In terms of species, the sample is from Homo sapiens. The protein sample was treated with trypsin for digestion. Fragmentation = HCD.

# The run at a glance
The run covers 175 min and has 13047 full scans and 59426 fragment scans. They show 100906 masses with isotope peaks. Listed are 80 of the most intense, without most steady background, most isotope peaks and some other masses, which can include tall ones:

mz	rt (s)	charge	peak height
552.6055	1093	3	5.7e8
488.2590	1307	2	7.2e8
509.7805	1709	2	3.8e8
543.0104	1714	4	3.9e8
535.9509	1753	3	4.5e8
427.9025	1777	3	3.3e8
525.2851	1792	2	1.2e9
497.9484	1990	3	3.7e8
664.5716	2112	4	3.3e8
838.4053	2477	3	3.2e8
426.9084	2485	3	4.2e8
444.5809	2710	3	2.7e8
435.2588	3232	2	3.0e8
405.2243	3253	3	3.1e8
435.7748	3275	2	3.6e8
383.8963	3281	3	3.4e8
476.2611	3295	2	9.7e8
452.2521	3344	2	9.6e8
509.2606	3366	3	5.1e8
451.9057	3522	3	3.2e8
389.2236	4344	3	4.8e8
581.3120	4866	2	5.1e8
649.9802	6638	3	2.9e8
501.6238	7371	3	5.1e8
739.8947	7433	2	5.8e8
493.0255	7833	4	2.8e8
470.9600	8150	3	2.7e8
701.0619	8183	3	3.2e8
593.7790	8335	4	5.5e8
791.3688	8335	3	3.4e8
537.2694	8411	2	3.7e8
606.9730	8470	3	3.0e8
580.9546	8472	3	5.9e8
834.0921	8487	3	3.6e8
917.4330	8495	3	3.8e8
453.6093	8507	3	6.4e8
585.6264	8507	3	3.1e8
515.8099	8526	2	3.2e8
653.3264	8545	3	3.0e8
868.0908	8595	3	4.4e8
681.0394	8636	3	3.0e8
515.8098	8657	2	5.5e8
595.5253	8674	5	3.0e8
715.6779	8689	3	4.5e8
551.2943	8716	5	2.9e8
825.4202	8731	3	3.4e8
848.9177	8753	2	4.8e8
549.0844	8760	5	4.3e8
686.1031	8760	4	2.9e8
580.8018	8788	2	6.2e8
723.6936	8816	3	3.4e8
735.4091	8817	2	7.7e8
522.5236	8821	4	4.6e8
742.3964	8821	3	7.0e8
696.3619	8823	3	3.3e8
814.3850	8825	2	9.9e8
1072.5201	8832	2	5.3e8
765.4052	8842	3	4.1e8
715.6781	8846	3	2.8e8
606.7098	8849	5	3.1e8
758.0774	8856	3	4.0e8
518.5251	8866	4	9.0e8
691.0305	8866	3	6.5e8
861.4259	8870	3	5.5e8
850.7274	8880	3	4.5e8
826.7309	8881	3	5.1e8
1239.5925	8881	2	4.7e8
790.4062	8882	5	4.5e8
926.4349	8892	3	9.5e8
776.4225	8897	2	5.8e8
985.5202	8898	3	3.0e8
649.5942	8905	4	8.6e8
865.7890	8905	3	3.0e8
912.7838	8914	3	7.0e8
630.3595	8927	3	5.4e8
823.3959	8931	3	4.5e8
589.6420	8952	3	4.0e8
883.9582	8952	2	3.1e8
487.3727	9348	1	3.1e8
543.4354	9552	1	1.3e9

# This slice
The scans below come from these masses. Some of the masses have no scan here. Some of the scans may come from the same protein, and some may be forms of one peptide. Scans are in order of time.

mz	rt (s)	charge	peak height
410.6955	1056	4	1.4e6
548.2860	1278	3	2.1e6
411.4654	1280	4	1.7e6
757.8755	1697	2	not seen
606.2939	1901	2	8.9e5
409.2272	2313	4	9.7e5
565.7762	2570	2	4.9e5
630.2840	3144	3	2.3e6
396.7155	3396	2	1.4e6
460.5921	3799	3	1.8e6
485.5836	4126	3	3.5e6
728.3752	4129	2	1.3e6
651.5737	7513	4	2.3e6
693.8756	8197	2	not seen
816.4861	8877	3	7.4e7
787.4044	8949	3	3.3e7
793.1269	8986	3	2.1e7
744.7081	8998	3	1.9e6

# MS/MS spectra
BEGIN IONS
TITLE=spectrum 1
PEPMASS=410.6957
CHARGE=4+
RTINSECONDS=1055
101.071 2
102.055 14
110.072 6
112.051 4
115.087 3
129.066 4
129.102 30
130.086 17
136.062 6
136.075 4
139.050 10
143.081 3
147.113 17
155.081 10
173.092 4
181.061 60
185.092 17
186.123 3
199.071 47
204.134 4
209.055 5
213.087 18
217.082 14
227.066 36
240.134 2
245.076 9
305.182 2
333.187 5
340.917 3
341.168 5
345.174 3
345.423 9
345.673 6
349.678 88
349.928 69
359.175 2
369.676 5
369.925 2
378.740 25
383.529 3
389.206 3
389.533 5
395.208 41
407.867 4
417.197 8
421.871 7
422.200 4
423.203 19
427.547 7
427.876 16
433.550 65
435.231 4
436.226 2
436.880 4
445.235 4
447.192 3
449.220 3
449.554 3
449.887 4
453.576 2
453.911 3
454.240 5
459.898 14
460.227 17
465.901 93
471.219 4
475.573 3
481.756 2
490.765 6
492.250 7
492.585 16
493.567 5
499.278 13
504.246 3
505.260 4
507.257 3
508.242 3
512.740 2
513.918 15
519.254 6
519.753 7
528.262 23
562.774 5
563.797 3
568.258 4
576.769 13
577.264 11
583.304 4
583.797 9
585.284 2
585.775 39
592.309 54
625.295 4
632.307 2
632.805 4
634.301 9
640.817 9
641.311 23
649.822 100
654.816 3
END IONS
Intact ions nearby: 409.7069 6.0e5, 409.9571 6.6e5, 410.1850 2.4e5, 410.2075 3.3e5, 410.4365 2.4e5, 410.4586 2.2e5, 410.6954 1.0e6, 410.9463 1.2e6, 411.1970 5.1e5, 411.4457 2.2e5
Plausible peptides:
1. EDPDGEHARRAMQK	40%
Assignments: 101.071 imm Q, 102.055 a1, 110.072 imm H, 129.102 y1-H2O, 130.086 y1-NH3, 147.113 y1, 185.092 int. DP-CO, 213.087 int. DP, 217.082 a2, 227.066 b2-H2O, 245.076 b2, 333.187 y8+++, 349.678 y12++++, 349.928 y12++++ isotope, 395.208 y10+++, 433.550 y11+++, 465.901 y12+++, 490.765 y8-NH3++, 499.278 y8++, 504.246 y13+++, 563.797 y9++, 583.304 y10-H2O++, 583.797 y10-NH3++, 592.309 y10++, 640.817 y11-H2O++, 641.311 y11-NH3++, 649.822 y11++

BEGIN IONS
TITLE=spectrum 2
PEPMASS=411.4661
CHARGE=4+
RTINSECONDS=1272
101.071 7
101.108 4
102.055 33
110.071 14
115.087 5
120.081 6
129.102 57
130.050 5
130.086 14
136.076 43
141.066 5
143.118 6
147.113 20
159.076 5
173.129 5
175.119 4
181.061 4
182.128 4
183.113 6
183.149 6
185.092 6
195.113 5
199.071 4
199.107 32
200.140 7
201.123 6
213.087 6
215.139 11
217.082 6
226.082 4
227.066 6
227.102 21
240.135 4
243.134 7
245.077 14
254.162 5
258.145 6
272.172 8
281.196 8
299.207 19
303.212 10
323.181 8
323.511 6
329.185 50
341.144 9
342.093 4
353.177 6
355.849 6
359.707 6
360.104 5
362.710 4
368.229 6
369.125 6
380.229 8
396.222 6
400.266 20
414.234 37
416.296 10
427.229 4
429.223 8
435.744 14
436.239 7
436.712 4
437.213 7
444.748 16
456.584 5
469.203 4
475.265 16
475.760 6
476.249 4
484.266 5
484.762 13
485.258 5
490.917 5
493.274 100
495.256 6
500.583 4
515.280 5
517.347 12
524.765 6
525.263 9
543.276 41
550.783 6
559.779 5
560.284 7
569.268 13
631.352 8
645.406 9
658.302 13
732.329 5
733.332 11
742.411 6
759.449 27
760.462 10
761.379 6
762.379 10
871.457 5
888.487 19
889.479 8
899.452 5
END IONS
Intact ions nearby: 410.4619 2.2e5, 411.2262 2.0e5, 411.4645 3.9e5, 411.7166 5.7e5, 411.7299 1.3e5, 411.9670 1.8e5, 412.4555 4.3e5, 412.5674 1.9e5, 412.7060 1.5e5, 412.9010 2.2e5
Plausible peptides:
1. KAVDEDPENQTLRK	99%
Assignments: 101.071 imm Q, 101.108 a1, 102.055 imm E, 129.102 y1-H2O, 130.086 y1-NH3, 147.113 y1, 182.128 b2-H2O, 183.113 b2-NH3, 185.092 int. DP-CO, 199.107 b4-NH3++, 200.140 b2, 213.087 int. DP, 215.139 int. TL, 217.082 int. DE-CO, 227.066 int. DE-H2O, 227.102 int. PE, 245.077 int. DE, 281.196 b3-H2O, 299.207 b3, 303.212 y2, 329.185 y8+++, 341.144 int. PEN, 342.093 int. DED-H2O, 360.104 int. DED, 380.229 y6++, 396.222 b4-H2O, 414.234 b4, 416.296 y3, 435.744 y7-H2O++, 436.239 y7-NH3++, 444.748 y7++, 469.203 int. PENQ, 484.266 y8-H2O++, 484.762 y8-NH3++, 493.274 y8++, 515.280 a5, 517.347 y4, 525.263 b5-H2O, 543.276 b5, 550.783 y9++, 645.406 y5, 658.302 b6, 742.411 y6-NH3, 759.449 y6, 871.457 y7-NH3, 888.487 y7

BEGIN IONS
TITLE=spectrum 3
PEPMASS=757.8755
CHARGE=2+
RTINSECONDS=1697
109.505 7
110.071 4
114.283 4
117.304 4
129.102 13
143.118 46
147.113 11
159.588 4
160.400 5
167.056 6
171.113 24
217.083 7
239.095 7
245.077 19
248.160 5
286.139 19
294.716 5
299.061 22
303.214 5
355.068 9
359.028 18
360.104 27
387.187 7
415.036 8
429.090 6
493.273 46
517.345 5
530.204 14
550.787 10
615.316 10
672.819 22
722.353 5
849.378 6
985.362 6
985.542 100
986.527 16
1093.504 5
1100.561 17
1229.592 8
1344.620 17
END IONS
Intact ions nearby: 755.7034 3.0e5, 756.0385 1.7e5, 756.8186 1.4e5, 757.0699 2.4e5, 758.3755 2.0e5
Compared with scan 2, the neutral mass is about 128.10 Da lighter. The peaks in common include that scan's y1, y2, y4, y8++ and y9++. Moved by the same mass: that scan's b3 to 171.113 (b2 here), b4 to 286.139 (b3 here), b6 to 530.204 (b5 here).
Plausible peptides:
1. AVDEDPENQTLRK	99%
Assignments: 129.102 y1-H2O, 143.118 a2, 147.113 y1, 171.113 b2, 217.083 int. DE-CO, 245.077 int. DE, 286.139 b3, 303.214 y2, 360.104 int. DED, 493.273 y8++, 517.345 y4, 530.204 b5, 550.787 y9++, 615.316 y10++, 672.819 y11++, 722.353 y12++, 985.542 y8, 1100.561 y9, 1229.592 y10, 1344.620 y11

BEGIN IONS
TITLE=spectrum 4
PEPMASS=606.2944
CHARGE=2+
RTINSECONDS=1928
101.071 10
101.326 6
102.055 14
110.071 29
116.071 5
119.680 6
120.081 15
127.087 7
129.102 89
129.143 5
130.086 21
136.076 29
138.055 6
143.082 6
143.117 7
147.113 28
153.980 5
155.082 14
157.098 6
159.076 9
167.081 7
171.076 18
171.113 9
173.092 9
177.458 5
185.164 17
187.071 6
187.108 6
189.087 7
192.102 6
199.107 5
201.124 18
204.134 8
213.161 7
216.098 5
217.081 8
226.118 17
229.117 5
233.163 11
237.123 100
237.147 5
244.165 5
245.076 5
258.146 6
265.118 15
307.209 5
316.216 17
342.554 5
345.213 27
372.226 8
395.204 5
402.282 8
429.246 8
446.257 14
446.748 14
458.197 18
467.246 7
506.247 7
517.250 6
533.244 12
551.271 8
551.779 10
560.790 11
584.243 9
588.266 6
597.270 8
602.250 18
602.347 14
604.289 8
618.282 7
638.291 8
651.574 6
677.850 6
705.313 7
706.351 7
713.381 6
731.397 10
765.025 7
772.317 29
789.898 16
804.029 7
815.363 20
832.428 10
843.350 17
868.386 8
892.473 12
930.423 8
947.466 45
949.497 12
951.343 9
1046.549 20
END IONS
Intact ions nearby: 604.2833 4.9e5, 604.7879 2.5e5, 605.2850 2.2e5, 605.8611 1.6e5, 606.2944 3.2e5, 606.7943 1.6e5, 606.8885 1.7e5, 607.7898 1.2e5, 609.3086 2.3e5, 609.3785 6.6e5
Plausible peptides:
1. TYDTEGVTPTK	99%
Assignments: 102.055 imm E, 129.102 y1-H2O, 130.086 y1-NH3, 136.076 imm Y, 147.113 y1, 237.123 a2, 258.146 int. GVT, 265.118 b2, 345.213 y3, 446.257 y4, 602.347 y6, 713.381 y7-H2O, 731.397 y7, 832.428 y8, 947.466 y9

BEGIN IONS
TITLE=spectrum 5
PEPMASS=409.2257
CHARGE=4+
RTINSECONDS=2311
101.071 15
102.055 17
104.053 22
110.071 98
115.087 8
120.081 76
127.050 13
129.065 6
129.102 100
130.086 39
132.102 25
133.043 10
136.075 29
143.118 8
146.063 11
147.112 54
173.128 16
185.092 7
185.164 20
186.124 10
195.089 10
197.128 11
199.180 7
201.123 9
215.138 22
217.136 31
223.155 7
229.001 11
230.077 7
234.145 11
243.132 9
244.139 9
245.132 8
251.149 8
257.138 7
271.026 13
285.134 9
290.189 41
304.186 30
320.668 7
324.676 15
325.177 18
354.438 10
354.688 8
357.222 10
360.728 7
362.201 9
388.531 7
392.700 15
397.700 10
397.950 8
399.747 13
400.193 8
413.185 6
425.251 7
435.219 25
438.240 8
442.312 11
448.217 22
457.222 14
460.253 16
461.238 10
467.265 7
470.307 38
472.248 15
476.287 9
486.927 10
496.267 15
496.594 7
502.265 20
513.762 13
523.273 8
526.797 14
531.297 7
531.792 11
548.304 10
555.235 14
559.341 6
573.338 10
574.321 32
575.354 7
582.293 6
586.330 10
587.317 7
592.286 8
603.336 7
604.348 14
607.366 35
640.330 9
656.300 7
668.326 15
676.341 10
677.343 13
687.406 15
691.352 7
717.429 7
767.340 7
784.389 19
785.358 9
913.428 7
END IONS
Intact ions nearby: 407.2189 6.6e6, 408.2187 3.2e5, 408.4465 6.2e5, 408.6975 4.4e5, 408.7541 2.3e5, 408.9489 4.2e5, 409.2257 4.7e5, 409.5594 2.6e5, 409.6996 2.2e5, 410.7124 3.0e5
Plausible peptides:
1. SRIIHLEGSYRSSK via the M+1 peak	99%
Assignments: 102.055 imm E, 110.071 imm H, 129.102 y1-H2O, 130.086 y1-NH3, 136.075 imm Y, 147.112 y1, 234.145 y2, 243.132 y6+++, 244.139 b2, 304.186 b5++, 320.668 y5++, 357.222 b3, 360.728 b6++, 388.531 y10+++, 392.700 y7++, 425.251 b7++, 438.240 b11+++, 442.312 a4, 448.217 y8-H2O++, 457.222 y8++, 460.253 y4-NH3, 470.307 b4, 496.267 b13+++, 513.762 y9++, 582.293 y10++, 607.366 b5, 640.330 y5, 784.389 y7, 913.428 y8

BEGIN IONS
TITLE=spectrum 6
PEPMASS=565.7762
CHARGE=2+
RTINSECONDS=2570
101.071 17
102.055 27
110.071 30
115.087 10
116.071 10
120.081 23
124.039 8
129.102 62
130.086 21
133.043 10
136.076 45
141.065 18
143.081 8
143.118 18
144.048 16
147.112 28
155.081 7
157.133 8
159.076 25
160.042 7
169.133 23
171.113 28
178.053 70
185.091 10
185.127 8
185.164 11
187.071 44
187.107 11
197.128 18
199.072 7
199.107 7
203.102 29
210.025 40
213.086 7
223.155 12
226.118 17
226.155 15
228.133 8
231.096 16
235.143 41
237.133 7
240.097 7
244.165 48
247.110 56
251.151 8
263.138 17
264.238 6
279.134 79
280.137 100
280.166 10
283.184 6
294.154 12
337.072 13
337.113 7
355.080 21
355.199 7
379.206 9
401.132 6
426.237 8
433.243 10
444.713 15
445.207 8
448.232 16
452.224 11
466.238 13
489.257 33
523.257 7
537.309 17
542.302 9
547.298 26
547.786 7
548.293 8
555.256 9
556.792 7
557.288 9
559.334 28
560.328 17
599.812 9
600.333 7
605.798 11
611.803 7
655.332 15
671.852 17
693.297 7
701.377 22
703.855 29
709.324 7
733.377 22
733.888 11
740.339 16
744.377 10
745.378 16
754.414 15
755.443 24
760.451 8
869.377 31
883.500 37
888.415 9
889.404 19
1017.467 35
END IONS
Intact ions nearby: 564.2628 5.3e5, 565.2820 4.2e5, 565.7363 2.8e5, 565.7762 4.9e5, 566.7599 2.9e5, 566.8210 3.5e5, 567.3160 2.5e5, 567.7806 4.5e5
Plausible peptides:
1. IGAC[Carbamidomethyl]ELNEPK	90%
Assignments: 102.055 imm E, 129.102 y1-H2O, 130.086 y1-NH3, 133.043 imm C(cam), 143.118 a2, 147.112 y1, 171.113 b2, 226.155 y2-H2O, 244.165 y2, 355.199 y3-H2O, 445.207 y7++, 600.333 y5, 740.339 b7-H2O, 869.377 b8-H2O, 889.404 y7, 1017.467 y9

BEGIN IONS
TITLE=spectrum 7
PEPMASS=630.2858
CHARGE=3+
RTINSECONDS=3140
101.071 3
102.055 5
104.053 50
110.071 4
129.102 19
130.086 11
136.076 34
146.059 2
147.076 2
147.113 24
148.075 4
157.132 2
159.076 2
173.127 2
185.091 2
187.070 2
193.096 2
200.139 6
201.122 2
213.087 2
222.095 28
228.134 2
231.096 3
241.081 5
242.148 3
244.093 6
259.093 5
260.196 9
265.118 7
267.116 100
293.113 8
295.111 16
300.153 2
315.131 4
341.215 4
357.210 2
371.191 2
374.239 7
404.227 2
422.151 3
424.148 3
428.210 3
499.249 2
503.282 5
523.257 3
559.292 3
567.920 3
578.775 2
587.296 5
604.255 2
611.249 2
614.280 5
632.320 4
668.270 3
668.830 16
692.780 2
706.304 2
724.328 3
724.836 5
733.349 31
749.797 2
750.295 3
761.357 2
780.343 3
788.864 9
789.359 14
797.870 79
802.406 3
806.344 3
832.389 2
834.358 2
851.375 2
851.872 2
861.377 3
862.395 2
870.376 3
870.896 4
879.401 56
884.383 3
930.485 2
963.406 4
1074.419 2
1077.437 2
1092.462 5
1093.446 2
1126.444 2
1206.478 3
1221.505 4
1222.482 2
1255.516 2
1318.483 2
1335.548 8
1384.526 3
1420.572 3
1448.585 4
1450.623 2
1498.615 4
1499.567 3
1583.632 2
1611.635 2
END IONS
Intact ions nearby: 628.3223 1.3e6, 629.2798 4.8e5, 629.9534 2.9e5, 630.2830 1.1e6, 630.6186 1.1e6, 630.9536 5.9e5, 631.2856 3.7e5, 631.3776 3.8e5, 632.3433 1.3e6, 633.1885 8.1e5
Plausible peptides:
1. MYEEYQRQEEENIK	99%
Assignments: 101.071 imm Q, 102.055 imm E, 104.053 imm M, 129.102 y1-H2O, 130.086 y1-NH3, 136.076 imm Y, 147.113 y1, 200.139 int. NI-CO, 228.134 int. NI, 231.096 int. EE-CO, 241.081 int. EE-H2O, 244.093 int. EN, 259.093 int. EE, 260.196 y2, 265.118 int. YE-CO, 267.116 a2, 293.113 int. YE, 295.111 b2, 357.210 y3-NH3, 374.239 y3, 503.282 y4, 587.296 y9++, 632.320 y5, 668.830 y10++, 724.836 y11-NH3++, 733.349 y11++, 749.797 b11-NH3++, 750.295 b11-NH3++ isotope, 788.864 y12-H2O++, 789.359 y12-NH3++, 797.870 y12++, 870.896 y13-NH3++, 879.401 y13++, 1611.635 b12-H2O

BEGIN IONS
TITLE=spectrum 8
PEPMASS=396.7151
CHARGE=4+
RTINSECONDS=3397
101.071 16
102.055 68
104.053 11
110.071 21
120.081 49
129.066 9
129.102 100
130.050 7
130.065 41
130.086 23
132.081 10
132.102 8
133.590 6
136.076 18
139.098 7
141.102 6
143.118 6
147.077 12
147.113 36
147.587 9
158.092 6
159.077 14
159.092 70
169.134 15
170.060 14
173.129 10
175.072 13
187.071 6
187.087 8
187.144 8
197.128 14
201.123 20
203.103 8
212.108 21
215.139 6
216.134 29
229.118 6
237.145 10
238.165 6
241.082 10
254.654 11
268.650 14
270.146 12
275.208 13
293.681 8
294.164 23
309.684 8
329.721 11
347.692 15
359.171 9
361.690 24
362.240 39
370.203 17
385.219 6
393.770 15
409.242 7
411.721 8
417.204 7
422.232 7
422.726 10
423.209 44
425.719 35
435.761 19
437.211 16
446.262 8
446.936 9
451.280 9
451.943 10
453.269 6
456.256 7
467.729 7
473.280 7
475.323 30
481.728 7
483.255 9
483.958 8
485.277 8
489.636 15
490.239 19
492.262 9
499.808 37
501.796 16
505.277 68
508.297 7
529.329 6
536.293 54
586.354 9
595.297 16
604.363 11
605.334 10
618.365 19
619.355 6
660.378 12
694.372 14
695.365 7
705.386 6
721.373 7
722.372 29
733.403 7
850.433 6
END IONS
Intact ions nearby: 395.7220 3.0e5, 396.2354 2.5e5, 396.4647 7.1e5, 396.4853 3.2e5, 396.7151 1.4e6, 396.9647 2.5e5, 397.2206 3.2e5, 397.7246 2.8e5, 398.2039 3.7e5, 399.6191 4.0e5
Plausible peptides:
1. RHELWQEELSKK via the M+1 peak	99%
Assignments: 101.071 imm Q, 102.055 imm E, 110.071 imm H, 129.102 y1-H2O, 130.086 y1-NH3, 147.113 y1, 147.587 b2++, 159.092 imm W, 203.103 b3-H2O++, 212.108 b3++, 238.165 y4++, 268.650 b4++, 275.208 y2, 293.681 y5-H2O++, 294.164 b2, 361.690 b5++, 362.240 y3, 417.204 b6-NH3++, 422.232 y7-H2O++, 422.726 y7-NH3++, 423.209 b3, 425.719 b6++, 475.323 y4, 481.728 b7-NH3++, 490.239 b7++, 508.297 a4, 536.293 b4, 586.354 y5-H2O, 604.363 y5, 722.372 b5, 733.403 y6, 850.433 b6

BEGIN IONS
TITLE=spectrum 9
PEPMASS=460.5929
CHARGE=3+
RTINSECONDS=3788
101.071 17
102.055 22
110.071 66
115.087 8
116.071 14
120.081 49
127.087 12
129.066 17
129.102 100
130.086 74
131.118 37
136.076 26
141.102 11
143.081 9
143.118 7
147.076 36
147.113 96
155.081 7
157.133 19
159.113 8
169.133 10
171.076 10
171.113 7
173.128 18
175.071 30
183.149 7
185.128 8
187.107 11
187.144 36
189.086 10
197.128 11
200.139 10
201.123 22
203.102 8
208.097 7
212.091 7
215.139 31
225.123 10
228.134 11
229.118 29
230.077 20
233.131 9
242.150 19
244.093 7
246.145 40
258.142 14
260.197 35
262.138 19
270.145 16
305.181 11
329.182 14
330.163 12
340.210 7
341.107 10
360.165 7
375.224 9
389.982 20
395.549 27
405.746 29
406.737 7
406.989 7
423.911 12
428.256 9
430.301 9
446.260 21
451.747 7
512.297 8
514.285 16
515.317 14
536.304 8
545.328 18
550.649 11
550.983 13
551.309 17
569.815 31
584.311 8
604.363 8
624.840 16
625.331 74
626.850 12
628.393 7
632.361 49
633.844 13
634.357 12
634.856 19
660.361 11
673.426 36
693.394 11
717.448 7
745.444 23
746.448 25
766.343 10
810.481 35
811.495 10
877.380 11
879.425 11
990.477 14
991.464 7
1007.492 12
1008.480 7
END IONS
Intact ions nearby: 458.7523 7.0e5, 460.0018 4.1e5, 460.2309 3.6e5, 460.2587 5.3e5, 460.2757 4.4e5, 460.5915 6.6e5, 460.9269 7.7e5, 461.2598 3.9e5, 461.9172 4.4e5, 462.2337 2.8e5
Plausible peptides:
1. LQN[Deamidated]NVHGSVGIIK	80%
2. LQNN[Deamidated]VHGSVGIIK	15%
Positional isomers that this scan does not fully resolve.
Assignments (top candidate): 101.071 imm Q, 110.071 imm H, 129.102 y1-H2O, 130.086 y1-NH3, 147.113 y1, 187.144 y3++, 225.123 b2-NH3, 242.150 b2, 260.197 y2, 329.182 a3, 405.746 y8++, 430.301 y4, 512.297 y10++, 569.815 y11++, 624.840 y12-H2O++, 625.331 y12-NH3++, 633.844 y12++, 673.426 y7, 810.481 y8, 1007.492 b10

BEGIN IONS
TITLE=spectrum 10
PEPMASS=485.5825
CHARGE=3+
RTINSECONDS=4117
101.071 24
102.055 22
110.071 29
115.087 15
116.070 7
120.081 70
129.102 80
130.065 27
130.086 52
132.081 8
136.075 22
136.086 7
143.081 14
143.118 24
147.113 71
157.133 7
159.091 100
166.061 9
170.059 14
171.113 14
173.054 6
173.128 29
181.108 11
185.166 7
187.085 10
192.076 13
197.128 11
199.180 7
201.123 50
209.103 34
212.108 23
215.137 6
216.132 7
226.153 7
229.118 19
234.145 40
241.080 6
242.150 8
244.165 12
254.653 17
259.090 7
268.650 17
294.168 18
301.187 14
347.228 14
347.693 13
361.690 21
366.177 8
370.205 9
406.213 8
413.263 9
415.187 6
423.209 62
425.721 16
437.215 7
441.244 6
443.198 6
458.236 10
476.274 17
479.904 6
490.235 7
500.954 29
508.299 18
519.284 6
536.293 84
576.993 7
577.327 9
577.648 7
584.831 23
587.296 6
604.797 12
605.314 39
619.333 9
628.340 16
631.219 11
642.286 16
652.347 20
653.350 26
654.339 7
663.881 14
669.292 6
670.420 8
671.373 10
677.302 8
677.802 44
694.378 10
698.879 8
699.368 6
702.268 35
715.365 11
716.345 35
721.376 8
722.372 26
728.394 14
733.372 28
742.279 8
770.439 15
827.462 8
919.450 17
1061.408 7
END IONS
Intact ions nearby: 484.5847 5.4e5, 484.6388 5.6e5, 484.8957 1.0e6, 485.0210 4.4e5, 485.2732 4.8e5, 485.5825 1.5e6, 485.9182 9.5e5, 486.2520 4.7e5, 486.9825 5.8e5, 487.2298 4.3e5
Plausible peptides:
1. RHELWQEELSK	99%
Assignments: 101.071 imm Q, 102.055 imm E, 110.071 imm H, 129.102 y1-H2O, 130.086 y1-NH3, 147.113 y1, 159.091 imm W, 212.108 b3++, 216.132 y2-H2O, 234.145 y2, 268.650 b4++, 294.168 b2, 347.228 y3, 361.690 b5++, 423.209 b3, 425.721 b6++, 476.274 y4, 479.904 precursor-NH3+++, 490.235 b7++, 508.299 a4, 536.293 b4, 605.314 y5, 694.378 a5, 715.365 y6-H2O, 716.345 y6-NH3, 722.372 b5, 733.372 y6, 919.450 y7

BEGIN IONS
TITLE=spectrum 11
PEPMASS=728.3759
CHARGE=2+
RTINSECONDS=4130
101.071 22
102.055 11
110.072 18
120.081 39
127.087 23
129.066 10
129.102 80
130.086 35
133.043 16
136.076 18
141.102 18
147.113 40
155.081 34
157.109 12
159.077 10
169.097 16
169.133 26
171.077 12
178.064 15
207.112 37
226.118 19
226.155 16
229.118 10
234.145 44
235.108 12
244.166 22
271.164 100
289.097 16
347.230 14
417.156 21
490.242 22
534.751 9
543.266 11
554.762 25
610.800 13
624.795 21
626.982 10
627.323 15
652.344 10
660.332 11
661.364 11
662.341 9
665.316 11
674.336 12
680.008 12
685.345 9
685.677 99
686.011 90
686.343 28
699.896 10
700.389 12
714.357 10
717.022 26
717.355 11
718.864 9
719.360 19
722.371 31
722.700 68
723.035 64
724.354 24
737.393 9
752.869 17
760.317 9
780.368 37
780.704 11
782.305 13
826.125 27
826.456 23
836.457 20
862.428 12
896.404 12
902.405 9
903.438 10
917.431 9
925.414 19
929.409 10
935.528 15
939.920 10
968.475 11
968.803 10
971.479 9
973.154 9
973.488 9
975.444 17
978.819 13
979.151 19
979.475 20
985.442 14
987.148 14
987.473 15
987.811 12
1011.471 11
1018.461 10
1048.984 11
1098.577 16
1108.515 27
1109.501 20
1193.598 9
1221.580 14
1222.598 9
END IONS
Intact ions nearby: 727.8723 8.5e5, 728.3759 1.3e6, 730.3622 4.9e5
Plausible peptides:
1. RHELWQEELSK via the M+1 peak	98%
Assignments: 101.071 imm Q, 102.055 imm E, 110.072 imm H, 129.102 y1-H2O, 130.086 y1-NH3, 147.113 y1, 234.145 y2, 347.230 y3, 490.242 b7++, 554.762 b8++, 718.864 precursor-H2O++, 719.360 precursor-NH3++, 722.371 b5, 979.475 b7, 1108.515 b8

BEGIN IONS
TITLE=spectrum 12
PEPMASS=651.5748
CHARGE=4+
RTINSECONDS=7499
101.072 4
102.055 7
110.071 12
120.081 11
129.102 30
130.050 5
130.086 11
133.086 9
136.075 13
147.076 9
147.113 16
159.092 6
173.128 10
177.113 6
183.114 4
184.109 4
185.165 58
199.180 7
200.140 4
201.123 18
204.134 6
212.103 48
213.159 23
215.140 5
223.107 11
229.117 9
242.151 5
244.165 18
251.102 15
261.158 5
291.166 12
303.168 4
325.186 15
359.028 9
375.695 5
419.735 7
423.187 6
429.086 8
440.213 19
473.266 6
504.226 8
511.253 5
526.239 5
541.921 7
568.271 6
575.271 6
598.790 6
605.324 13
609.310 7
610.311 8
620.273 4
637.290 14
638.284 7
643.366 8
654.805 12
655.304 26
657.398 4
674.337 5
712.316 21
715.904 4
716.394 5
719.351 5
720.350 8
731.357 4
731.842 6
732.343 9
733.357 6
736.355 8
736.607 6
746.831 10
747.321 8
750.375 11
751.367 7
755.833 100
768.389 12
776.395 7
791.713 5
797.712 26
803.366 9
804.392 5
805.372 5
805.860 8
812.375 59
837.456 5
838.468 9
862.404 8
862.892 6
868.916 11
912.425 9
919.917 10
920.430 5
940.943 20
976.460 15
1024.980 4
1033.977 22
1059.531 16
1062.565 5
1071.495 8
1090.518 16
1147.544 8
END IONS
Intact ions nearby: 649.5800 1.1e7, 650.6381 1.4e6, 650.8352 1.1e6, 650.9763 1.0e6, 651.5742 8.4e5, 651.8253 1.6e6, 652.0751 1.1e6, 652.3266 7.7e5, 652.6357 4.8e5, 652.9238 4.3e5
Plausible peptides:
1. IVPNIDAGSIISDTERSDDGKESGK	99%
Assignments: 102.055 imm E, 129.102 y1-H2O, 130.086 y1-NH3, 147.113 y1, 173.128 int. SI-CO, 183.114 int. SI-H2O, 184.109 int. PN-CO, 185.165 a2, 201.123 int. SI, 204.134 y2, 212.103 int. PN, 213.159 b2, 229.117 int. ID, 291.166 y3, 303.168 y6++, 325.186 int. PNI, 440.213 int. PNID, 504.226 y14+++, 511.253 int. PNIDA, 541.921 y15+++, 568.271 int. PNIDAG, 605.324 y6, 654.805 y12++, 712.316 y13++, 720.350 y7, 746.831 y14-H2O++, 747.321 y14-NH3++, 755.833 y14++, 797.712 y23+++, 803.366 y15-H2O++, 812.375 y15++, 868.916 y16++, 912.425 y17++, 940.943 y18++, 976.460 y19++, 1024.980 y20-H2O++, 1033.977 y20++, 1090.518 y21++, 1147.544 y22++

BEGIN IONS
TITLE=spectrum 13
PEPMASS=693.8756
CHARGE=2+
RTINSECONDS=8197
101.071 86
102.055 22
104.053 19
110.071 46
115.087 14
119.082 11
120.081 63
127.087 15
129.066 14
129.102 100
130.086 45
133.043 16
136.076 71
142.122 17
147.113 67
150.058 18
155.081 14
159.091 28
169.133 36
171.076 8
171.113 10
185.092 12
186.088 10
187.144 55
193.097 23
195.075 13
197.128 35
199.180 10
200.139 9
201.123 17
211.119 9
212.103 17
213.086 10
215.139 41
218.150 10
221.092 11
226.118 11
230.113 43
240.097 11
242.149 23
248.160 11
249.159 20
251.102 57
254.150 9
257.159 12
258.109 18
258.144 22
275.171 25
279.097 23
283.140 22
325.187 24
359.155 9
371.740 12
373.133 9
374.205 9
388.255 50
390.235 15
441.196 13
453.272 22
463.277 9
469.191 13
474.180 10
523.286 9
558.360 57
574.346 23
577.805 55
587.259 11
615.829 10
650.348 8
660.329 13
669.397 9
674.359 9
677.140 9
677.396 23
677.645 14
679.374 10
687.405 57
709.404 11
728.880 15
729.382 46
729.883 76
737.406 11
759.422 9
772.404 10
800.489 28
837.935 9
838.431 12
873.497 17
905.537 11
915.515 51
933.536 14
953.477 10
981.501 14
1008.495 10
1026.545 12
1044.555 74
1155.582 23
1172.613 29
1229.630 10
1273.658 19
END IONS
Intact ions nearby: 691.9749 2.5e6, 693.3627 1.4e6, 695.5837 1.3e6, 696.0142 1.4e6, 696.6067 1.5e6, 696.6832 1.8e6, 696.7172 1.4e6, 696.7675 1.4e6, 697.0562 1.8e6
Plausible peptides:
1. ITQEDIEGILQK	99%
Assignments: 101.071 imm Q, 102.055 imm E, 129.102 y1-H2O, 130.086 y1-NH3, 147.113 y1, 187.144 a2, 197.128 b2-H2O, 215.139 b2, 257.159 y2-H2O, 258.144 y2-NH3, 275.171 y2, 325.187 b3-H2O, 359.155 int. TQE, 373.133 int. QED, 388.255 y3, 474.180 int. TQED, 558.360 y5, 577.805 y10-H2O++, 669.397 y6-H2O, 687.405 y6, 800.489 y7, 915.515 y8, 1026.545 y9-H2O, 1044.555 y9, 1155.582 y10-NH3, 1172.613 y10, 1273.658 y11

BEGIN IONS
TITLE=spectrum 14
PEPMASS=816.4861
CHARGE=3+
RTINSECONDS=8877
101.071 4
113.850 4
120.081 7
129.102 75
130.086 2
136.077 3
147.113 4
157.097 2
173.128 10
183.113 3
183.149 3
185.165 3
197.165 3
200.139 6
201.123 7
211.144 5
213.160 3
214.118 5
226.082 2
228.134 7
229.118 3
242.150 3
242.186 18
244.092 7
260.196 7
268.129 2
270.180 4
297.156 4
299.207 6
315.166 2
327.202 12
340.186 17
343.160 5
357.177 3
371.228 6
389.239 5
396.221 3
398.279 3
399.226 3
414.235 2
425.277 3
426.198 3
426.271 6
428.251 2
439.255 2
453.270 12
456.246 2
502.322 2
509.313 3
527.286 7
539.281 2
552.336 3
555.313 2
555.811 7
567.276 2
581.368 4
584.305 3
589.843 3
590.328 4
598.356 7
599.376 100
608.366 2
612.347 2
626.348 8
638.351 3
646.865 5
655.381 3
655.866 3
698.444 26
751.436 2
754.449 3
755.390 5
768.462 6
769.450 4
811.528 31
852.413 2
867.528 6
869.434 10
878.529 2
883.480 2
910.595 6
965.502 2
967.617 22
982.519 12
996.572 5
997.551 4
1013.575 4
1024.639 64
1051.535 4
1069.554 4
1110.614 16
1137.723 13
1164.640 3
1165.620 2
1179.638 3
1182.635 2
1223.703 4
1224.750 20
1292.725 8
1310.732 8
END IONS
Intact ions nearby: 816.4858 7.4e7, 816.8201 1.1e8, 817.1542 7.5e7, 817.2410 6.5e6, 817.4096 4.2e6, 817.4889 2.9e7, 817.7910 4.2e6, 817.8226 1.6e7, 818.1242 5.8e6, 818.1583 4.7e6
Plausible peptides:
1. IKPSTLQVENISIGGVLVPLELK	98%
Assignments: 101.071 imm Q, 129.102 y1-H2O, 130.086 y1-NH3, 147.113 y1, 157.097 int. GV, 173.128 int. IS-CO, 183.113 int. IS-H2O, 183.149 int. PL-CO, 185.165 int. VL-CO, 200.139 int. QV-CO, 201.123 int. IS, 211.144 int. PL, 213.160 int. VL, 214.118 int. GGV, 226.082 int. EN-H2O, 228.134 int. QV, 229.118 int. VE, 242.150 int. LQ, 242.186 b2, 244.092 int. EN, 260.196 y2, 270.180 int. GVL, 297.156 int. NIS-H2O, 315.166 int. NIS, 327.202 int. IGGV, 340.186 int. PLE, 343.160 int. VEN, 357.177 int. QVE, 371.228 y3-H2O, 389.239 y3, 398.279 a4, 399.226 int. PSTL, 414.235 int. KPST, 426.271 b4, 428.251 int. NISI, 439.255 int. VPLE, 453.270 int. PLEL, 456.246 int. VENI, 502.322 y4, 509.313 b5-H2O, 555.811 b10++, 581.368 y5-H2O, 599.376 y5, 612.347 b11++, 626.348 int. PSTLQV, 646.865 b12-H2O++, 655.866 b12++, 698.444 y6, 751.436 b7-NH3, 768.462 b7, 811.528 y7, 867.528 b8, 910.595 y8, 967.617 y9, 996.572 b9, 1024.639 y10, 1110.614 b10, 1137.723 y11, 1223.703 b11, 1224.750 y12, 1292.725 b12-H2O, 1310.732 b12

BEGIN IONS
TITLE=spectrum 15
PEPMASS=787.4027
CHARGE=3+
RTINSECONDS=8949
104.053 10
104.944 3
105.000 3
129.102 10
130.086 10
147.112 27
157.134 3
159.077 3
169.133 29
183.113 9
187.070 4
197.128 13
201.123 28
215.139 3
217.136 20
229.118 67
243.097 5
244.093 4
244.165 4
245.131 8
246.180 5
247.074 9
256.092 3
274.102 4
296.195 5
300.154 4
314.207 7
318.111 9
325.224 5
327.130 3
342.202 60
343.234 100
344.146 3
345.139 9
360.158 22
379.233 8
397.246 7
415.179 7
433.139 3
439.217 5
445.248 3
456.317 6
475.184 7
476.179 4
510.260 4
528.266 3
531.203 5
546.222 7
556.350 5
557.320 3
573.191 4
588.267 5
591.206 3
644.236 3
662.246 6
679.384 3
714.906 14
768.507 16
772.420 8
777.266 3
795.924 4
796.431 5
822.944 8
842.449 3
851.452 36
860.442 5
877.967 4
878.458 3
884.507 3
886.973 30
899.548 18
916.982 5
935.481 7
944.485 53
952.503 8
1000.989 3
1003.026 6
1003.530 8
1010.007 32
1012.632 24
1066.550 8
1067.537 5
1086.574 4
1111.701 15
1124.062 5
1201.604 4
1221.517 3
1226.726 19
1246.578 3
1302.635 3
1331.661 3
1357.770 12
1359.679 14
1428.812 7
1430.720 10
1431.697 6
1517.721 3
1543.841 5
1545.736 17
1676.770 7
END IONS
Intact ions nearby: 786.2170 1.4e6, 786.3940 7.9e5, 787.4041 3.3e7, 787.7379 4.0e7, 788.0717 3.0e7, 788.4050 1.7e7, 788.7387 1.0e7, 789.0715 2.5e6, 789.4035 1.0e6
Plausible peptides:
1. LDLMDAGTDAMDVLMGRVIPVK	99%
Assignments: 104.053 imm M, 129.102 y1-H2O, 130.086 y1-NH3, 147.112 y1, 159.077 int. GT, 169.133 int. PV-CO, 187.070 int. DA, 197.128 int. PV, 201.123 a2, 217.136 int. LM-CO, 229.118 b2, 244.093 int. DAG, 245.131 int. LM, 246.180 y2, 247.074 int. MD, 256.092 int. GTD-H2O, 274.102 int. GTD, 314.207 a3, 318.111 int. MDA, 325.224 y3-H2O, 342.202 b3, 343.234 y3, 345.139 int. DAGT, 360.158 int. DLM, 433.139 int. DAMD, 456.317 y4, 475.184 int. DLMD, 556.350 y10++, 588.267 b5, 679.384 y12++, 714.906 y13++, 768.507 y7, 772.420 y14++, 822.944 y15++, 842.449 y16-H2O++, 851.452 y16++, 877.967 y17-H2O++, 878.458 y17-NH3++, 886.973 y17++, 899.548 y8, 935.481 y18-H2O++, 944.485 y18++, 1010.007 y19++, 1012.632 y9, 1066.550 y20++, 1111.701 y10, 1124.062 y21++, 1226.726 y11, 1357.770 y12, 1428.812 y13, 1543.841 y14

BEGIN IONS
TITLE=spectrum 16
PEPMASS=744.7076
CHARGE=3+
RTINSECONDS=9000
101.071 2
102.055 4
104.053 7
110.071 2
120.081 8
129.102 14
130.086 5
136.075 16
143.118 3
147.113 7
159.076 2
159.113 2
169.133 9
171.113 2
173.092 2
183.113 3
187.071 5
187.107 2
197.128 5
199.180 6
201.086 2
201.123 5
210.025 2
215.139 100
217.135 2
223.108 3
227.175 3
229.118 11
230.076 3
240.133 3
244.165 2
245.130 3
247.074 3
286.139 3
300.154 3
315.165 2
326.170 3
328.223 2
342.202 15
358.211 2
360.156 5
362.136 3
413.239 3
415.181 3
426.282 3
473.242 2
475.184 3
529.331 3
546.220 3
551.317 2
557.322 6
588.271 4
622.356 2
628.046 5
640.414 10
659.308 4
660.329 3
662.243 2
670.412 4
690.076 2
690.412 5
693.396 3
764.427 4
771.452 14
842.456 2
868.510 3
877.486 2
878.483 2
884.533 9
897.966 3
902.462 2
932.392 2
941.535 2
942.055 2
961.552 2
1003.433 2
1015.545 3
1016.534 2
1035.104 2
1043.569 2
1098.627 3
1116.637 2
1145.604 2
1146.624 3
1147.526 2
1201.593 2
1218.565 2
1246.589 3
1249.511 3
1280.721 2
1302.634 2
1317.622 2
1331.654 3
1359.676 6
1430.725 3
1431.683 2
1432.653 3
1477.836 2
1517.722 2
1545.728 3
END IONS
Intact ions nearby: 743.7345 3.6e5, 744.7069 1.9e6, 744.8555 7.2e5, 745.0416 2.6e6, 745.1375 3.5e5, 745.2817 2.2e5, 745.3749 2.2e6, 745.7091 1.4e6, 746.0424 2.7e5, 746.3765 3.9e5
Against scan 15, the neutral mass is about 128.09 Da lighter. The peaks in common include that scan's b2, b3 and b5. Moved by the same mass: scan 15's y4 to 328.223 (y3 here), y7 to 640.414 (y6 here), y8 to 771.452 (y7 here), y9 to 884.533 (y8 here), y11 to 1098.627 (y10 here).
Plausible peptides:
1. LDLMDAGTDAMDVLMGRVIPV	99%
Assignments: 104.053 imm M, 159.076 int. GT, 187.071 int. DA, 197.128 y2-H2O, 201.123 a2, 215.139 y2, 217.135 int. LM-CO, 229.118 b2, 245.130 int. LM, 247.074 int. MD, 328.223 y3, 342.202 b3, 360.156 int. DLM, 426.282 int. GRVI, 473.242 b4, 475.184 int. DLMD, 588.271 b5, 640.414 y6, 659.308 b6, 771.452 y7, 884.533 y8, 932.392 b9, 1003.433 b10, 1098.627 y10, 1249.511 b12

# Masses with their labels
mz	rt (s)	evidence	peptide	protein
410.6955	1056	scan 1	EDPDGEHARRAMQK (only a guess)	-
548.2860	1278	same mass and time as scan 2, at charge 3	KAVDEDPENQTLRK	KIFAP3
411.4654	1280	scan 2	KAVDEDPENQTLRK	KIFAP3
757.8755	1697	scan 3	AVDEDPENQTLRK	KIFAP3
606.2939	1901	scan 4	TYDTEGVTPTK	CNRIP1
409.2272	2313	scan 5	SRIIHLEGSYRSSK via the M+1 peak	CGNL1
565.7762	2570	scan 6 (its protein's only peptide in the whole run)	IGAC[Carbamidomethyl]ELNEPK	DHX29 (rests on one peptide)
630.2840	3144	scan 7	MYEEYQRQEEENIK	NBEA
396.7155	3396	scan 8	RHELWQEELSKK via the M+1 peak	KIFAP3
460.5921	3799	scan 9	LQN[Deamidated]NVHGSVGIIK (site uncertain)	NBEA
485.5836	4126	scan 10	RHELWQEELSK	KIFAP3
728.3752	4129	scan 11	RHELWQEELSK via the M+1 peak	KIFAP3
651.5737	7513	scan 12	IVPNIDAGSIISDTERSDDGKESGK	NBEA
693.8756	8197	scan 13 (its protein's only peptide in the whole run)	ITQEDIEGILQK	TRUB1 (rests on one peptide)
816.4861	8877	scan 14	IKPSTLQVENISIGGVLVPLELK	CNRIP1
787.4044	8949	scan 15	LDLMDAGTDAMDVLMGRVIPVK	DNM1L
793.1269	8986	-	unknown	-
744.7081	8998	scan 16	LDLMDAGTDAMDVLMGRVIPV	DNM1L

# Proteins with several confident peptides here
- Scans 2, 3, 8, 10 and 11: 4 peptides of Kinesin-associated protein 3 (KIFAP3, Q92845). These scans cover residues 233-244 and 246-259 of its 792 residues.
- Scans 4 and 14: 2 peptides of CB1 cannabinoid receptor-interacting protein 1 (CNRIP1, Q96F85). These scans cover residues 52-74 and 88-98 of its 164 residues.
- Scans 7, 9 and 12: 3 peptides of Neurobeachin (NBEA, Q8NFP9). These scans cover residues 961-974, 1107-1119 and 1251-1275 of its 2946 residues.
- Scans 15 and 16: 2 peptides of Dynamin-1-like protein (DNM1L, O00429). These scans cover residues 217-238 of its 736 residues.